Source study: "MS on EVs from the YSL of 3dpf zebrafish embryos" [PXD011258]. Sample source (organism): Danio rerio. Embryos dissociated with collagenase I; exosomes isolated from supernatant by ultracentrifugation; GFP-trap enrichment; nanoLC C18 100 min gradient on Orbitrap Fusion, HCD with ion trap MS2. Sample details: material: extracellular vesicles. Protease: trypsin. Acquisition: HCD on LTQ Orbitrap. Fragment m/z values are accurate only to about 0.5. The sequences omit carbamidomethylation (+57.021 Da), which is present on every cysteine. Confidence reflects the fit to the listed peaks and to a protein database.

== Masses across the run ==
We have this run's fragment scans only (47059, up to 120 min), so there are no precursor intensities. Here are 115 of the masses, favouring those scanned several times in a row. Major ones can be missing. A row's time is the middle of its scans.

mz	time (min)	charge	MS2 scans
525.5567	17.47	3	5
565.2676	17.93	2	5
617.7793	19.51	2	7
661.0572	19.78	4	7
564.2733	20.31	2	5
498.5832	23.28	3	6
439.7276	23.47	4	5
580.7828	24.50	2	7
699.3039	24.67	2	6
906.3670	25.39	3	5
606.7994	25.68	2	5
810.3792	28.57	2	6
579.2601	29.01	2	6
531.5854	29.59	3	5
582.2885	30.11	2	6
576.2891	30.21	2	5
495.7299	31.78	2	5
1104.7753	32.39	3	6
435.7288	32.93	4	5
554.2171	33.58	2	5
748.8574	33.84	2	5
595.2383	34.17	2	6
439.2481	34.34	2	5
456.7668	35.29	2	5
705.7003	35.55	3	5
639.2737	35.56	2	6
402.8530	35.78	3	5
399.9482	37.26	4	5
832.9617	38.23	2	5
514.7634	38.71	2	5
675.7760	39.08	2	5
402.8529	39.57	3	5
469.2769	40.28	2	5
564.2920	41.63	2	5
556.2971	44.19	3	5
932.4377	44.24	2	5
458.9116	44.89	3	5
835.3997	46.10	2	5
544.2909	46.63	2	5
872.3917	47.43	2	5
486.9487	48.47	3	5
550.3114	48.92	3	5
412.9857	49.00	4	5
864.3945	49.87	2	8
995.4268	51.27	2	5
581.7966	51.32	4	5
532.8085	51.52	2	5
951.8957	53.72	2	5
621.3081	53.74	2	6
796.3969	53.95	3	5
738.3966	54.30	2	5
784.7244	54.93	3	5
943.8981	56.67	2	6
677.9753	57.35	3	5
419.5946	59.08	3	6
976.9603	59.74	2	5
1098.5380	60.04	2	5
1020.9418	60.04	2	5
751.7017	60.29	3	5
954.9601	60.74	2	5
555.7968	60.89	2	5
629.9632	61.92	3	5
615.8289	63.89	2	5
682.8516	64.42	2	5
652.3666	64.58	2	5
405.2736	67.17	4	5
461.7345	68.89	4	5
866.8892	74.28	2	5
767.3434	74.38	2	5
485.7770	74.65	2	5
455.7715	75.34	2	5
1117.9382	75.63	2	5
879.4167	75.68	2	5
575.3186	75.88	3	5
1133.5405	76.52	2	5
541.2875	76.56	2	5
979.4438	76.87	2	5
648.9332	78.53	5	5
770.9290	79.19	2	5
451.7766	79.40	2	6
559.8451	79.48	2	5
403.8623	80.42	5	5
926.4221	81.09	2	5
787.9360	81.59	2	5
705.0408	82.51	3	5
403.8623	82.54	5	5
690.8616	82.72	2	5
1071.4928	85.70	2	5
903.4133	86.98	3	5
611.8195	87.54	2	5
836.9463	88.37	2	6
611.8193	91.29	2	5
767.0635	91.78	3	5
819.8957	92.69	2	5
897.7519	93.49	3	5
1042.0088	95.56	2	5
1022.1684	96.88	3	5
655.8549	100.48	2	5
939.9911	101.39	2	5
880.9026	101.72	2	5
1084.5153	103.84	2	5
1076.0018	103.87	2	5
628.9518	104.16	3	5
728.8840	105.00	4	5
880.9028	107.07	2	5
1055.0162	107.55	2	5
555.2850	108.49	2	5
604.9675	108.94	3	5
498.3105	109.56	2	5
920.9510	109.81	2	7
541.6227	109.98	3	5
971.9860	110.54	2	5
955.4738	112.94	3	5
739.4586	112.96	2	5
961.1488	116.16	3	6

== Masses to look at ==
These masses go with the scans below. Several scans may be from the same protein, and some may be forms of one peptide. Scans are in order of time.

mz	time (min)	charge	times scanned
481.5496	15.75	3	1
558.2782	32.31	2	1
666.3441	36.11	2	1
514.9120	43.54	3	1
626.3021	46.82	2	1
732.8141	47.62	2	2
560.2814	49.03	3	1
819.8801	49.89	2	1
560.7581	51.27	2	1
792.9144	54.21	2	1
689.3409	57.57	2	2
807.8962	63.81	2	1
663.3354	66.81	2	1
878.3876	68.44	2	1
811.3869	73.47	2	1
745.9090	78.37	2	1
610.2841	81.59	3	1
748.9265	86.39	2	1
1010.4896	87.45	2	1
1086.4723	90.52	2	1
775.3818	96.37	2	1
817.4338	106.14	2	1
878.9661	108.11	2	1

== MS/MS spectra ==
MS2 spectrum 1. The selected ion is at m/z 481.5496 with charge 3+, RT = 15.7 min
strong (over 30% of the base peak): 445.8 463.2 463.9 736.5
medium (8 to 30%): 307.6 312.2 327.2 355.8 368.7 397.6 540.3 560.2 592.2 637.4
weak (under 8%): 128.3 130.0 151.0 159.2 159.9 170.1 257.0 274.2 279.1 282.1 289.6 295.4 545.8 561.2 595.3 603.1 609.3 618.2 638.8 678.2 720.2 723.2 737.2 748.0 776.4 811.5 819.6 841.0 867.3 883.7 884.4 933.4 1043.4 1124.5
Shortlist: {"SGDGENM[Oxidation]PVEHVR": "firm, 99%"}
Matched peaks: 274.2 (y_2) | 327.2 (y_8-H2O³⁺) | 368.7 (y_6²⁺) | 540.3 (y_4) | 560.2 (b_6) | 561.2 (b_6 13C) | 592.2 (y_10²⁺) | 678.2 (y_12²⁺) | 736.5 (y_6) | 883.7 (y_7)

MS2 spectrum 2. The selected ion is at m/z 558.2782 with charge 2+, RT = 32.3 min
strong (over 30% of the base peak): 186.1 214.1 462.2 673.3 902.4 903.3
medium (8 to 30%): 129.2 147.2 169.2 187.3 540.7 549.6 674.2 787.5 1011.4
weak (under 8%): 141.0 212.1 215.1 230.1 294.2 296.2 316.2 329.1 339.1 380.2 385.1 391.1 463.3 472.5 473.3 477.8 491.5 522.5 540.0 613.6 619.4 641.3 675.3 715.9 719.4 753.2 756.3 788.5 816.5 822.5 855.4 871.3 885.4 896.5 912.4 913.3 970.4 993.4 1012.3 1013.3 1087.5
Shortlist: {"NVDNPNPAFK": "firm, 99%"}
Matched peaks: 129.2 (y_1-H2O) | 147.2 (y_1) | 186.1 (a_2) | 214.1 (b_2) | 294.2 (y_2) | 329.1 (b_3) | 462.2 (y_4) | 463.3 (y_4 13C) | 540.0 (b_5) | 673.3 (y_6) | 674.2 (y_6 13C) | 787.5 (y_7) | 788.5 (y_7 13C) | 822.5 (b_8) | 885.4 (y_8-NH3) | 902.4 (y_8) | 903.3 (y_8 13C)

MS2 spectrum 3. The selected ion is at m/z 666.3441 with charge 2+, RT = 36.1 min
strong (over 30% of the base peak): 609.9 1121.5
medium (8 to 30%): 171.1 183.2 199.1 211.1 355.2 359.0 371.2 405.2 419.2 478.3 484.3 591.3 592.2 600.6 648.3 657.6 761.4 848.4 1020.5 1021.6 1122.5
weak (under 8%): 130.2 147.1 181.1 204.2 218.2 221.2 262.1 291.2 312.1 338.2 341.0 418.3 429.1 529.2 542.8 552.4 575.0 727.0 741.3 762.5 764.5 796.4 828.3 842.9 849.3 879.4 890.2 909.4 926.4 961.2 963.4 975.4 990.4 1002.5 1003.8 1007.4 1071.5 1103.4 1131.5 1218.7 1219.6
Shortlist: {"LPTGDSAVSVNSGK": "firm, 99%"}
Matched peaks: 130.2 (y_1-NH3) | 147.1 (y_1) | 183.2 (a_2) | 204.2 (y_2) | 211.1 (b_2) | 291.2 (y_3) | 312.1 (b_3) | 405.2 (y_4) | 484.3 (b_5) | 591.3 (y_6) | 592.2 (y_6 13C) | 609.9 (y_13²⁺) | 657.6 (precursor-H2O²⁺) | 741.3 (b_8) | 761.4 (y_8) | 762.5 (y_8 13C) | 828.3 (b_9) | 848.4 (y_9) | 849.3 (y_9 13C) | 909.4 (b_10-H2O) | 963.4 (y_10) | 1002.5 (y_11-H2O) | 1020.5 (y_11) | 1021.6 (y_11 13C) | 1121.5 (y_12) | 1122.5 (y_12 13C)

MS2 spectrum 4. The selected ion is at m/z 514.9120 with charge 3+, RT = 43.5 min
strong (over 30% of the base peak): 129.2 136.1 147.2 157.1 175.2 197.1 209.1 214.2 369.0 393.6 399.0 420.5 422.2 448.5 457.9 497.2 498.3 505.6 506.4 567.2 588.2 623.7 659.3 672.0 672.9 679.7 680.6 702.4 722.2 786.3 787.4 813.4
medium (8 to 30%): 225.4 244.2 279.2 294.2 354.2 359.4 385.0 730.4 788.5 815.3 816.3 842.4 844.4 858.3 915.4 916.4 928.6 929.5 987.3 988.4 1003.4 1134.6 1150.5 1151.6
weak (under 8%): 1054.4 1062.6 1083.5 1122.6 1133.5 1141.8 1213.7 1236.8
Shortlist: {"AIAHYEQAADYYK": "good, 95%"}
Matched peaks: 129.2 (y_1-H2O) | 136.1 (Y immonium) | 147.2 (y_1) | 157.1 (a_2) | 197.1 (b_4²⁺) | 588.2 (y_4) | 659.3 (y_5) | 679.7 (y_11²⁺) | 730.4 (y_6) | 813.4 (b_7) | 858.3 (y_7) | 987.3 (y_8) | 1133.5 (y_9-NH3) | 1150.5 (y_9)

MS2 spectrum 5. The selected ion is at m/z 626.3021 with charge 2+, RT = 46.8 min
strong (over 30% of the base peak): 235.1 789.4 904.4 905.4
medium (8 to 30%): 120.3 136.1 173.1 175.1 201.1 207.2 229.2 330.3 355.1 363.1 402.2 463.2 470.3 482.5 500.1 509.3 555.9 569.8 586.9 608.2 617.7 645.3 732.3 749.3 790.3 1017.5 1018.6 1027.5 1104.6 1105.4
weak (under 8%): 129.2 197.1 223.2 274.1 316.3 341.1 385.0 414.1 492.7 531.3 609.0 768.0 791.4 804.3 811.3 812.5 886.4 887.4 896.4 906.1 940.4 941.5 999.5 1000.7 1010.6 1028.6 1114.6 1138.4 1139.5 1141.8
Shortlist: {"FSIDGSNEQVR": "firm, 99%"}
Matched peaks: 175.1 (y_1) | 207.2 (a_2) | 235.1 (b_2) | 274.1 (y_2) | 402.2 (y_3) | 463.2 (b_4) | 509.3 (y_9²⁺) | 531.3 (y_4) | 645.3 (y_5) | 732.3 (y_6) | 789.4 (y_7) | 790.3 (y_7 13C) | 886.4 (y_8-H2O) | 887.4 (y_8-NH3) | 904.4 (y_8) | 905.4 (y_8 13C) | 999.5 (y_9-H2O) | 1000.7 (y_9-H2O 13C) | 1017.5 (y_9) | 1018.6 (y_9 13C) | 1104.6 (y_10) | 1105.4 (y_10 13C)

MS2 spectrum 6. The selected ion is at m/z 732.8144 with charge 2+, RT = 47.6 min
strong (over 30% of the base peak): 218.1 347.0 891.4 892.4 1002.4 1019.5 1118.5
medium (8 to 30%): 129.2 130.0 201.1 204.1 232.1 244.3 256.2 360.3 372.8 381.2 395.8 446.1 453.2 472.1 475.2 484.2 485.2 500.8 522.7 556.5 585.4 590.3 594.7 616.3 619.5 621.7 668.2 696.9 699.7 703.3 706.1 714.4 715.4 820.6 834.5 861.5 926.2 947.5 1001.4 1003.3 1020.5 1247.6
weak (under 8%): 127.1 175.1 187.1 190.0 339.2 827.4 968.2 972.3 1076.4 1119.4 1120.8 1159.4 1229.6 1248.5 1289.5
Shortlist: {"GCEVQGMLDDQGR": "firm, 99%"}
Matched peaks: 175.1 (y_1) | 190.0 (a_2) | 201.1 (b_2-NH3) | 218.1 (b_2) | 232.1 (y_2) | 347.0 (b_3) | 360.3 (y_3) | 446.1 (b_4) | 475.2 (y_4) | 590.3 (y_5) | 703.3 (y_6) | 834.5 (y_7) | 891.4 (y_8) | 892.4 (y_8 13C) | 972.3 (b_9-H2O) | 1001.4 (y_9-H2O) | 1002.4 (y_9-NH3) | 1003.3 (y_9-NH3 13C) | 1019.5 (y_9) | 1020.5 (y_9 13C) | 1118.5 (y_10) | 1119.4 (y_10 13C) | 1229.6 (y_11-H2O) | 1247.6 (y_11) | 1248.5 (y_11 13C)

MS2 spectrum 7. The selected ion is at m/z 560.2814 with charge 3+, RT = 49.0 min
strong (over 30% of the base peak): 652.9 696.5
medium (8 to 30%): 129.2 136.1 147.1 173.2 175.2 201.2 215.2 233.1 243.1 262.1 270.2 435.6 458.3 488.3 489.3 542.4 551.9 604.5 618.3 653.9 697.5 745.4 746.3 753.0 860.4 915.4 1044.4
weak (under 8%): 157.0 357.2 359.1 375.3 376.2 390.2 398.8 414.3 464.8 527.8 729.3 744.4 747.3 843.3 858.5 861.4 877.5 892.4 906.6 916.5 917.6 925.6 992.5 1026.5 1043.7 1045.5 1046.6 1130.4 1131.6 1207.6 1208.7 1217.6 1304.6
Shortlist: {"SSLSPYEGLEKPESR": "firm, 99%"}
Matched peaks: 136.1 (Y immonium) | 147.1 (a_2) | 175.2 (y_1 or b_2) | 262.1 (y_2) | 270.2 (b_3-H2O) | 357.2 (b_4-H2O) | 375.3 (b_4) | 435.6 (y_11³⁺) | 458.3 (y_8²⁺) | 464.8 (y_12³⁺) | 488.3 (y_4) | 604.5 (y_10²⁺) | 652.9 (y_11²⁺) | 696.5 (y_12²⁺) | 745.4 (y_6) | 753.0 (y_13²⁺ or b_14²⁺) | 858.5 (y_7) | 915.4 (y_8) | 1026.5 (y_9-H2O) | 1044.4 (y_9) | 1207.6 (y_10) | 1208.7 (y_10 13C) | 1304.6 (y_11)

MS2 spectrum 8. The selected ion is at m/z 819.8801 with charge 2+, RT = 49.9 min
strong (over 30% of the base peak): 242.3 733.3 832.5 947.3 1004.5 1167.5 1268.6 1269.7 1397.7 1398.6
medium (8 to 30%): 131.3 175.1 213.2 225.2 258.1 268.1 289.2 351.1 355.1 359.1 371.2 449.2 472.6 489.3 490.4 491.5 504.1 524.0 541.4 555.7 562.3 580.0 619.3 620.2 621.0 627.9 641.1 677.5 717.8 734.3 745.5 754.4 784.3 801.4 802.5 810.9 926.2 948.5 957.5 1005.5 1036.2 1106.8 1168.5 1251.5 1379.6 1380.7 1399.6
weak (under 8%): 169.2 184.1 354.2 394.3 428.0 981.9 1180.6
Shortlist: {"IQETYGDVNGLCNR": "firm, 99%"}
Matched peaks: 175.1 (y_1) | 225.2 (b_2-NH3) | 242.3 (b_2) | 289.2 (y_2) | 354.2 (b_3-NH3) | 371.2 (b_3) | 449.2 (y_3) | 562.3 (y_4) | 619.3 (y_5) | 733.3 (y_6) | 734.3 (y_6 13C) | 810.9 (precursor-H2O²⁺) | 832.5 (y_7) | 947.3 (y_8) | 948.5 (y_8 13C) | 1004.5 (y_9) | 1005.5 (y_9 13C) | 1167.5 (y_10) | 1168.5 (y_10 13C) | 1268.6 (y_11) | 1269.7 (y_11 13C) | 1397.7 (y_12) | 1398.6 (y_12 13C)

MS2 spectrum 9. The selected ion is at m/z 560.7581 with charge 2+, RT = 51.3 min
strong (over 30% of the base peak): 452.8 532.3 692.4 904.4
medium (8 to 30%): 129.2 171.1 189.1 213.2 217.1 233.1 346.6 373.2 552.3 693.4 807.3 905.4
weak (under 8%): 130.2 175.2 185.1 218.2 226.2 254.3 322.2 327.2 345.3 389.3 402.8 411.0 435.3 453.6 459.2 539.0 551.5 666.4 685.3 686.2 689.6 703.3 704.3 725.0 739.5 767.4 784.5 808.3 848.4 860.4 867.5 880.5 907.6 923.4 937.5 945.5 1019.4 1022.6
Shortlist: {"TDPDCPIFR": "firm, 99%"}
Matched peaks: 175.2 (y_1) | 189.1 (a_2) | 217.1 (b_2) | 322.2 (y_2) | 346.6 (y_5²⁺) | 435.3 (y_3) | 452.8 (y_7²⁺) | 532.3 (y_4) | 686.2 (b_6) | 692.4 (y_5) | 693.4 (y_5 13C) | 807.3 (y_6) | 808.3 (y_6 13C) | 904.4 (y_7) | 905.4 (y_7 13C) | 1019.4 (y_8)

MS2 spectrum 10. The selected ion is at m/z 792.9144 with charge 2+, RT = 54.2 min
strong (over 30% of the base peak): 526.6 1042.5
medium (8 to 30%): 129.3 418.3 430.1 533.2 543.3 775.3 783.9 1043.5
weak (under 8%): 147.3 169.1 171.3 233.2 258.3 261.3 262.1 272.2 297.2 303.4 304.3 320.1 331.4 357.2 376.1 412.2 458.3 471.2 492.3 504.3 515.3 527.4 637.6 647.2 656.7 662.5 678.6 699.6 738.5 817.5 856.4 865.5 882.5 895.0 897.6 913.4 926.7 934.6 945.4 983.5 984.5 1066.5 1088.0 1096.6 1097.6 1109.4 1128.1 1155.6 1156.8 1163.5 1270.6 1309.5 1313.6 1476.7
Shortlist: {"GEKDIPGLTDSTVPR": "firm, 99%"}
Matched peaks: 169.1 (b_2-H2O) | 272.2 (y_2) | 297.2 (b_3-H2O) | 412.2 (b_4-H2O) | 430.1 (b_4) | 515.3 (a_5) | 543.3 (b_5) | 775.3 (y_7) | 783.9 (precursor-H2O²⁺) | 945.4 (y_9) | 1042.5 (y_10) | 1043.5 (y_10 13C) | 1096.6 (b_11-NH3) | 1097.6 (b_11-NH3 13C) | 1155.6 (y_11) | 1156.8 (y_11 13C) | 1270.6 (y_12) | 1313.6 (b_13)

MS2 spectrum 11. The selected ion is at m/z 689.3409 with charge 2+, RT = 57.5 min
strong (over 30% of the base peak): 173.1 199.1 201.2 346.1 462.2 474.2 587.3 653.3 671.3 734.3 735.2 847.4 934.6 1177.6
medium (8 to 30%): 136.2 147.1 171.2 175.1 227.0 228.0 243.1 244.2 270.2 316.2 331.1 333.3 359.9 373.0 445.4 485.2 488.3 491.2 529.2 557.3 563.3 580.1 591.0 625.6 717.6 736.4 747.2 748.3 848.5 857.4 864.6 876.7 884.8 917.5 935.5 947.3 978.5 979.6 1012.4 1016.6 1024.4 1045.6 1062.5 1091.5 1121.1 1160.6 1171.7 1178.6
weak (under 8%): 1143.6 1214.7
Shortlist: {"AEDQSLFLQGNR": "firm, 99%"}
Matched peaks: 173.1 (a_2) | 175.1 (y_1) | 201.2 (b_2) | 316.2 (b_3) | 346.1 (y_3) | 474.2 (y_4) | 587.3 (y_5) | 734.3 (y_6) | 735.2 (y_6 13C) | 847.4 (y_7) | 848.5 (y_7 13C) | 917.5 (y_8-NH3) | 934.6 (y_8) | 935.5 (y_8 13C) | 1045.6 (y_9-NH3) | 1062.5 (y_9) | 1160.6 (y_10-NH3) | 1177.6 (y_10) | 1178.6 (y_10 13C)

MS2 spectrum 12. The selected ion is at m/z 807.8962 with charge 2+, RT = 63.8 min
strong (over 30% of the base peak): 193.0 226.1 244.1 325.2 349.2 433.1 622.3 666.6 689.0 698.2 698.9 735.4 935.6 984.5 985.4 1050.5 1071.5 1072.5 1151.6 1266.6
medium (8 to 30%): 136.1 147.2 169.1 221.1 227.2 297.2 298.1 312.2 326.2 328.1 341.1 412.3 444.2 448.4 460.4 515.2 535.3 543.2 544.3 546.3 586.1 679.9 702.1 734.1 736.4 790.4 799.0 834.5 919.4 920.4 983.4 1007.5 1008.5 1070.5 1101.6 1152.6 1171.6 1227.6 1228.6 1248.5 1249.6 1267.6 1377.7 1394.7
Shortlist: {"GYQDTDTVLSSVTTK": "firm, 99%"}
Matched peaks: 136.1 (Y immonium) | 147.2 (y_1) | 193.0 (a_2) | 221.1 (b_2) | 349.2 (y_3) | 448.4 (y_4) | 535.3 (y_5) | 622.3 (y_6) | 698.2 (y_13²⁺) | 735.4 (y_7) | 736.4 (y_7 13C) | 799.0 (precursor-H2O²⁺) | 834.5 (y_8) | 935.6 (y_9) | 1050.5 (y_10) | 1151.6 (y_11) | 1152.6 (y_11 13C) | 1248.5 (b_12-H2O) | 1266.6 (y_12) | 1267.6 (y_12 13C) | 1394.7 (y_13)

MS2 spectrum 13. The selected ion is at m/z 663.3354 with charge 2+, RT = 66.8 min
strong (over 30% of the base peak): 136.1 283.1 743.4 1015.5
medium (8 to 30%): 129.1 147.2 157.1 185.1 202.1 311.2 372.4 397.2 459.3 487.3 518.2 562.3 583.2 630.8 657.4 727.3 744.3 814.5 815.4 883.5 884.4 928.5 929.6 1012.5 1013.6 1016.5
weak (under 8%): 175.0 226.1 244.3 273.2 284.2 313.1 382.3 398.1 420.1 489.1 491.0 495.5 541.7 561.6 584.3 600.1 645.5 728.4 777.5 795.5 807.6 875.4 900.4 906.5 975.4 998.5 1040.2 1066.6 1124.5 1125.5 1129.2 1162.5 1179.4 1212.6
Shortlist: {"YFSNAPQPVFR": "firm, 99%"}
Matched peaks: 157.1 (y_1-H2O) | 175.0 (y_1) | 283.1 (a_2) | 311.2 (b_2) | 372.4 (y_6²⁺) | 398.1 (b_3) | 518.2 (y_4) | 583.2 (b_5) | 743.4 (y_6) | 744.3 (y_6 13C) | 814.5 (y_7) | 815.4 (y_7 13C) | 928.5 (y_8) | 929.6 (y_8 13C) | 998.5 (y_9-NH3) | 1015.5 (y_9) | 1016.5 (y_9 13C) | 1162.5 (y_10)

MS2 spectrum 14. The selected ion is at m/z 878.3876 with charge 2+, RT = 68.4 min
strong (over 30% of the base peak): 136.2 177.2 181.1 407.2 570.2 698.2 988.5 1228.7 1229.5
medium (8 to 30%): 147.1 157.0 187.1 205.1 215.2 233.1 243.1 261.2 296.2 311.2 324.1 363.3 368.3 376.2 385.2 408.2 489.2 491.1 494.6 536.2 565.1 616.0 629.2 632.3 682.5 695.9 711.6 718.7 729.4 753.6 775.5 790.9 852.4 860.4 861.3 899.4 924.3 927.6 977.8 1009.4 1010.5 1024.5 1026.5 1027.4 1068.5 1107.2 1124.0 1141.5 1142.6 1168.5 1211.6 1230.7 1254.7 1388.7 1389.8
Shortlist: {"GFYCSDQSIQYPYK": "firm, 99%"}
Matched peaks: 136.2 (Y immonium) | 147.1 (y_1) | 177.2 (a_2) | 187.1 (b_2-H2O) | 205.1 (b_2) | 368.3 (b_3) | 407.2 (y_3) | 408.2 (y_3 13C) | 570.2 (y_4) | 698.2 (y_5) | 1009.4 (y_8-NH3) | 1026.5 (y_8) | 1141.5 (y_9) | 1142.6 (y_9 13C) | 1168.5 (b_10-H2O) | 1228.7 (y_10) | 1388.7 (y_11)

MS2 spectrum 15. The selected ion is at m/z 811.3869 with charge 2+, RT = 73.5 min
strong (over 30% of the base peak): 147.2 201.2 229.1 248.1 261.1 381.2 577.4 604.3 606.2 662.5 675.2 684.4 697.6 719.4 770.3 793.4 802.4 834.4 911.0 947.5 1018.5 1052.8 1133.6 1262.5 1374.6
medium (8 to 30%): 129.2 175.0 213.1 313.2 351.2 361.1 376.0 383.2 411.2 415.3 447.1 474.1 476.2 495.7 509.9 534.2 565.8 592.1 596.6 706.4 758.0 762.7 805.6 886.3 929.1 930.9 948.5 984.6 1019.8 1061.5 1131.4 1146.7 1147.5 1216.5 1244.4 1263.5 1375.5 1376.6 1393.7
Shortlist: {"DIMEDAIDDKLDTK": "firm, 99%"}
Matched peaks: 129.2 (y_1-H2O) | 147.2 (y_1) | 201.2 (a_2) | 229.1 (b_2) | 248.1 (y_2) | 476.2 (y_4) | 509.9 (y_9²⁺) | 604.3 (y_5 or b_5) | 675.2 (b_6) | 697.6 (y_12²⁺) | 719.4 (y_6) | 770.3 (b_7-H2O) | 802.4 (precursor-H2O²⁺) | 834.4 (y_7) | 947.5 (y_8) | 948.5 (y_8 13C) | 1018.5 (y_9) | 1133.6 (y_10) | 1146.7 (b_10) | 1262.5 (y_11) | 1263.5 (y_11 13C) | 1374.6 (b_12) | 1375.5 (b_12 13C) | 1393.7 (y_12)

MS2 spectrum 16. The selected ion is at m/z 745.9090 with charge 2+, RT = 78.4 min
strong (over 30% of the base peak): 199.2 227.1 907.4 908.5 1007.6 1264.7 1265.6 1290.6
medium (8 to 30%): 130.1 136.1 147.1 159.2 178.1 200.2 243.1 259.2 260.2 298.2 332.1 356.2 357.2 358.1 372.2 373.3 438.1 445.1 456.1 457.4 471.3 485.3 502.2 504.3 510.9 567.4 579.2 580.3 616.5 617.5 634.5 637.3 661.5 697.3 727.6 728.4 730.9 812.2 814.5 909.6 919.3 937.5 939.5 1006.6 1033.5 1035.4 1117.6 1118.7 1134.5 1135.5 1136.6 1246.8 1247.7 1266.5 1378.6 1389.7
Shortlist: {"IIEEVYQNEILK": "firm, 99%"}
Matched peaks: 130.1 (y_1-NH3) | 136.1 (Y immonium) | 147.1 (y_1) | 199.2 (a_2) | 227.1 (b_2) | 243.1 (y_2-NH3) | 260.2 (y_2) | 356.2 (b_3) | 373.3 (y_3) | 485.3 (b_4) | 616.5 (y_5) | 907.4 (y_7) | 1006.6 (y_8) | 1117.6 (y_9-H2O) | 1247.7 (y_10-NH3) | 1264.7 (y_10)

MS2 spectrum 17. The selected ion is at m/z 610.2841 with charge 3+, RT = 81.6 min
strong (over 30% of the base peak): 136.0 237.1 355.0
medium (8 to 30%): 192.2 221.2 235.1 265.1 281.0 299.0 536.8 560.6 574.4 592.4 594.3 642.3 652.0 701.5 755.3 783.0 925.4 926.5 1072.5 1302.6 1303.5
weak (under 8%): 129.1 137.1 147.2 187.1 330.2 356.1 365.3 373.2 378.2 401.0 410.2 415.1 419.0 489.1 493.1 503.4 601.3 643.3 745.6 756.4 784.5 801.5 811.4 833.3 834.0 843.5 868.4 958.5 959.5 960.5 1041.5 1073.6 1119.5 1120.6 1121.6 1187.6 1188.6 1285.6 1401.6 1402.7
Shortlist: {"YTYVDDFGLLHNEDK": "firm, 99%"}
Matched peaks: 129.1 (y_1-H2O) | 136.0 (Y immonium) | 147.2 (y_1) | 237.1 (a_2) | 265.1 (b_2) | 373.2 (y_3-H2O) | 378.2 (y_6²⁺) | 410.2 (b_3-H2O) | 536.8 (y_9²⁺) | 594.3 (y_10²⁺ or b_10²⁺) | 642.3 (y_5 or b_5) | 652.0 (y_11²⁺) | 701.5 (y_12²⁺) | 755.3 (y_6) | 756.4 (y_6 13C) | 783.0 (y_13²⁺) | 784.5 (b_13²⁺) | 868.4 (y_7) | 925.4 (y_8) | 926.5 (y_8 13C) | 1072.5 (y_9) | 1073.6 (y_9 13C) | 1302.6 (y_11) | 1303.5 (y_11 13C) | 1401.6 (y_12) | 1402.7 (y_12 13C)

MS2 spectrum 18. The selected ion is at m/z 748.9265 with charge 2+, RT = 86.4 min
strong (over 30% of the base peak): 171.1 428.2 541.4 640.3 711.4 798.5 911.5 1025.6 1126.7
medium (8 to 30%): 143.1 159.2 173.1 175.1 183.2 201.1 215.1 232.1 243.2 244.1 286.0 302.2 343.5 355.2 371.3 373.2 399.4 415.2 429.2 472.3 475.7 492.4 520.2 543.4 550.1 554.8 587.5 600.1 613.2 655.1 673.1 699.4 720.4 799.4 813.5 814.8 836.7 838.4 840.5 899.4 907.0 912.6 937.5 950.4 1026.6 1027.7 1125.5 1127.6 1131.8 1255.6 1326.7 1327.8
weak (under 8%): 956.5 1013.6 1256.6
Shortlist: {"AVAETNLSAVLPVGR": "firm, 99%"}
Matched peaks: 143.1 (a_2) | 171.1 (b_2) | 175.1 (y_1) | 215.1 (y_2-NH3) | 232.1 (y_2) | 371.3 (b_4) | 428.2 (y_4) | 429.2 (y_4 13C) | 472.3 (b_5) | 541.4 (y_5) | 640.3 (y_6) | 699.4 (b_7) | 711.4 (y_7) | 798.5 (y_8) | 799.4 (y_8 13C) | 840.5 (b_9-NH3) | 911.5 (y_9) | 912.6 (y_9 13C) | 956.5 (b_10) | 1025.6 (y_10) | 1026.6 (y_10 13C) | 1126.7 (y_11) | 1127.6 (y_11 13C) | 1255.6 (y_12) | 1256.6 (y_12 13C) | 1326.7 (y_13) | 1327.8 (y_13 13C)

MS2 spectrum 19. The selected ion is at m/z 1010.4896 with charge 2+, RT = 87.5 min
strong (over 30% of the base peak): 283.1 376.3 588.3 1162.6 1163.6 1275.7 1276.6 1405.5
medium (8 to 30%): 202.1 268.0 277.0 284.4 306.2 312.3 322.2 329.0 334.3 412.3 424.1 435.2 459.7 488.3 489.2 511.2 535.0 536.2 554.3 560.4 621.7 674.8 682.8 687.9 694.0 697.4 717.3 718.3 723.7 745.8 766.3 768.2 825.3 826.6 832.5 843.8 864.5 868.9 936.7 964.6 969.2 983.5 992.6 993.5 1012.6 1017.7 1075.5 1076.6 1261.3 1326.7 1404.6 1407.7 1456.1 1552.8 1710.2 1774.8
Shortlist: {"FYTGFEISDQTGNALTQK": "firm, 99%"}
Matched peaks: 283.1 (a_2) | 376.3 (y_3) | 412.3 (b_3) | 489.2 (y_4) | 560.4 (y_5) | 588.3 (a_5) | 717.3 (a_6) | 832.5 (y_8) | 1075.5 (y_10) | 1162.6 (y_11) | 1163.6 (y_11 13C) | 1275.7 (y_12) | 1276.6 (y_12 13C) | 1404.6 (y_13)

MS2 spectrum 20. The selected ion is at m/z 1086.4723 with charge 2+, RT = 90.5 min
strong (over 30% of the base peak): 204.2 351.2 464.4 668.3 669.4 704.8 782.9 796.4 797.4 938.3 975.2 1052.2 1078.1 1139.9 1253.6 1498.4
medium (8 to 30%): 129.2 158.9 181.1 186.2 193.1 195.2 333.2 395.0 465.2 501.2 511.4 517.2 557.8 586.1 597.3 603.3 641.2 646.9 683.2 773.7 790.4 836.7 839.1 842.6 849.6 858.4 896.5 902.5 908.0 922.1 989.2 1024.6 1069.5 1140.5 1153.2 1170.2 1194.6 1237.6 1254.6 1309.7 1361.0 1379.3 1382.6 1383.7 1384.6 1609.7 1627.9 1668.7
Shortlist: {"SAGTDNEDENDEVQGFLFGK": "firm, 99%"}
Matched peaks: 129.2 (y_1-H2O) | 186.2 (y_2-H2O) | 204.2 (y_2) | 333.2 (y_3-H2O) | 351.2 (y_3) | 464.4 (y_4) | 465.2 (y_4 13C) | 668.3 (y_6) | 790.4 (b_8) | 796.4 (y_7) | 1024.6 (y_9) | 1253.6 (y_11) | 1254.6 (y_11 13C) | 1382.6 (y_12) | 1609.7 (y_14-NH3)

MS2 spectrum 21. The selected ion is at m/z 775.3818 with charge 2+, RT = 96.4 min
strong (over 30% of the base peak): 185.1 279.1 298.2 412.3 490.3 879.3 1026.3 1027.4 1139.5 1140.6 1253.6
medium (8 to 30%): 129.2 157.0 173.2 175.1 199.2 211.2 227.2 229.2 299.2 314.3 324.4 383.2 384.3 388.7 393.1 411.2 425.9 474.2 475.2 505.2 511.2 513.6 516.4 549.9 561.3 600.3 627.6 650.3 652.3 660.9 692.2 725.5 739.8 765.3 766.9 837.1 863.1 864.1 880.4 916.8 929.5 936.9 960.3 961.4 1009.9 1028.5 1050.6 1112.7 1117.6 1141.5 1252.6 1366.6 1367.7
Shortlist: {"SPLIIFNDCDLDK": "firm, 99%"}
Matched peaks: 185.1 (b_2) | 298.2 (b_3) | 383.2 (y_6²⁺ or a_4) | 411.2 (b_4) | 490.3 (y_4) | 650.3 (y_5) | 765.3 (y_6) | 879.3 (y_7) | 880.4 (y_7 13C) | 1026.3 (y_8) | 1139.5 (y_9) | 1252.6 (y_10)

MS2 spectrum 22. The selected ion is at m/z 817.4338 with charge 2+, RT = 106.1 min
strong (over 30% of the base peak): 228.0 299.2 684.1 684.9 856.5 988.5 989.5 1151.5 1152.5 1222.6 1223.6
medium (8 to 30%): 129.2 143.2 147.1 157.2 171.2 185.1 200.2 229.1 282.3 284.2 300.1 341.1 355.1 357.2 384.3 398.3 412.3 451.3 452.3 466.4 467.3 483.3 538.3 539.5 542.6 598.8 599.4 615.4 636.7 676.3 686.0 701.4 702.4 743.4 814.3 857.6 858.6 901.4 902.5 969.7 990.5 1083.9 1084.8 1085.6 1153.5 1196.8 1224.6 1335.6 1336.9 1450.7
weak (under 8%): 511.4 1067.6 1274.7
Shortlist: {"ALNLAYSSIYSLYR": "firm, 99%"}
Matched peaks: 157.2 (a_2 or y_1-H2O) | 185.1 (b_2) | 282.3 (b_3-NH3) | 299.2 (b_3) | 384.3 (a_4) | 412.3 (b_4) | 451.3 (y_3) | 466.4 (b_5-NH3) | 483.3 (b_5) | 538.3 (y_4) | 701.4 (y_5) | 814.3 (y_6) | 901.4 (y_7) | 988.5 (y_8) | 1151.5 (y_9) | 1222.6 (y_10) | 1335.6 (y_11)

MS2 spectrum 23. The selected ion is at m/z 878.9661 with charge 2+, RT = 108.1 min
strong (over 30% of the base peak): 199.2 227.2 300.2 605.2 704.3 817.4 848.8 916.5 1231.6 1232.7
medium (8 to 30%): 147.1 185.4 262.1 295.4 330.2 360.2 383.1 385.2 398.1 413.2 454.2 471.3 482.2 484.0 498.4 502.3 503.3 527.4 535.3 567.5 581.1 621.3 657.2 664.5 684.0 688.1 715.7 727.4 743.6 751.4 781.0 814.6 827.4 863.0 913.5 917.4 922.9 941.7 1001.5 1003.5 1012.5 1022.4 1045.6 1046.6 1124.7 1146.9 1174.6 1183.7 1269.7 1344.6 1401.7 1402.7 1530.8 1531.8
Shortlist: {"LIEGLGEEVIVAAACGR": "firm, 99%"}
Matched peaks: 199.2 (a_2) | 227.2 (b_2) | 385.2 (a_4) | 413.2 (b_4) | 498.4 (a_5) | 605.2 (y_6) | 704.3 (y_7) | 817.4 (y_8) | 916.5 (y_9) | 917.4 (y_9 13C) | 1045.6 (y_10) | 1124.7 (a_11) | 1174.6 (y_11) | 1231.6 (y_12) | 1232.7 (y_12 13C) | 1344.6 (y_13) | 1401.7 (y_14) | 1402.7 (y_14 13C) | 1530.8 (y_15) | 1531.8 (y_15 13C)

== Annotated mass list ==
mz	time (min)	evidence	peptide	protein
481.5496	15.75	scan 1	SGDGENM[Oxidation]PVEHVR	cyfip1
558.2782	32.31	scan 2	NVDNPNPAFK	galnt7
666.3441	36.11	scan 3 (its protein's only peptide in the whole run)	LPTGDSAVSVNSGK	si:ch211-106k21.5 (rests on one peptide)
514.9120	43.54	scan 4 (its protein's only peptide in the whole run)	AIAHYEQAADYYK	napbb (rests on one peptide)
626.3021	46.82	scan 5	FSIDGSNEQVR	utp20
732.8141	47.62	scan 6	GCEVQGMLDDQGR	aqr
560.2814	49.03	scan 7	SSLSPYEGLEKPESR	atp2b1a
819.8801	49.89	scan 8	IQETYGDVNGLCNR	atp2b1a
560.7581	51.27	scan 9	TDPDCPIFR	p2rx4a
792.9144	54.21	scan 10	GEKDIPGLTDSTVPR	rps6
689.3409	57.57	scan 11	AEDQSLFLQGNR	capn5a
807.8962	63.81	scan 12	GYQDTDTVLSSVTTK	p2rx4a
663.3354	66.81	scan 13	YFSNAPQPVFR	aqr
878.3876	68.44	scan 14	GFYCSDQSIQYPYK	plpp3
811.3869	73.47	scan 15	DIMEDAIDDKLDTK	stxbp1a
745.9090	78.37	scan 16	IIEEVYQNEILK	aqr
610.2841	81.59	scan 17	YTYVDDFGLLHNEDK	p2rx4a
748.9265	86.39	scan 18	AVAETNLSAVLPVGR	utp20
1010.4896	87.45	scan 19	FYTGFEISDQTGNALTQK	aqr
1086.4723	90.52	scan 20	SAGTDNEDENDEVQGFLFGK	uggt2
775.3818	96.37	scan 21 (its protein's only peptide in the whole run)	SPLIIFNDCDLDK	aldh1l1 (rests on one peptide)
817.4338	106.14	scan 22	ALNLAYSSIYSLYR	cyfip1
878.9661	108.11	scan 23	LIEGLGEEVIVAAACGR	rcc2

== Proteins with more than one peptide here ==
- Scans 1 and 22: 2 peptides of Cytoplasmic FMR1-interacting protein 1 homolog (cyfip1, Q90YM8). These scans cover residues 893-906 and 1228-1240 of its 1253 residues.
- Scans 5 and 18: 2 peptides of Small subunit processome component 20 homolog isoform X1 (utp20, A0AA54FQ89). These scans cover residues 1084-1098 and 2265-2275 of its 2794 residues.
- Scans 6, 13, 16 and 19: 4 peptides of RNA helicase aquarius isoform X1 (aqr, A0AC58HMG0). These scans cover residues 48-59, 310-327, 597-609 and 975-985 of its 1547 residues.
- Scans 7 and 8: 2 peptides of Plasma membrane calcium-transporting ATPase 1 isoform X1 (atp2b1a, A0AC58J5Q6). These scans cover residues 44-57 and 1157-1171 of its 1257 residues.
- Scans 9, 12 and 17: 3 peptides of P2X purinoceptor 4a (p2rx4a, F8W463). These scans cover residues 56-70, 226-234 and 375-389 of its 389 residues.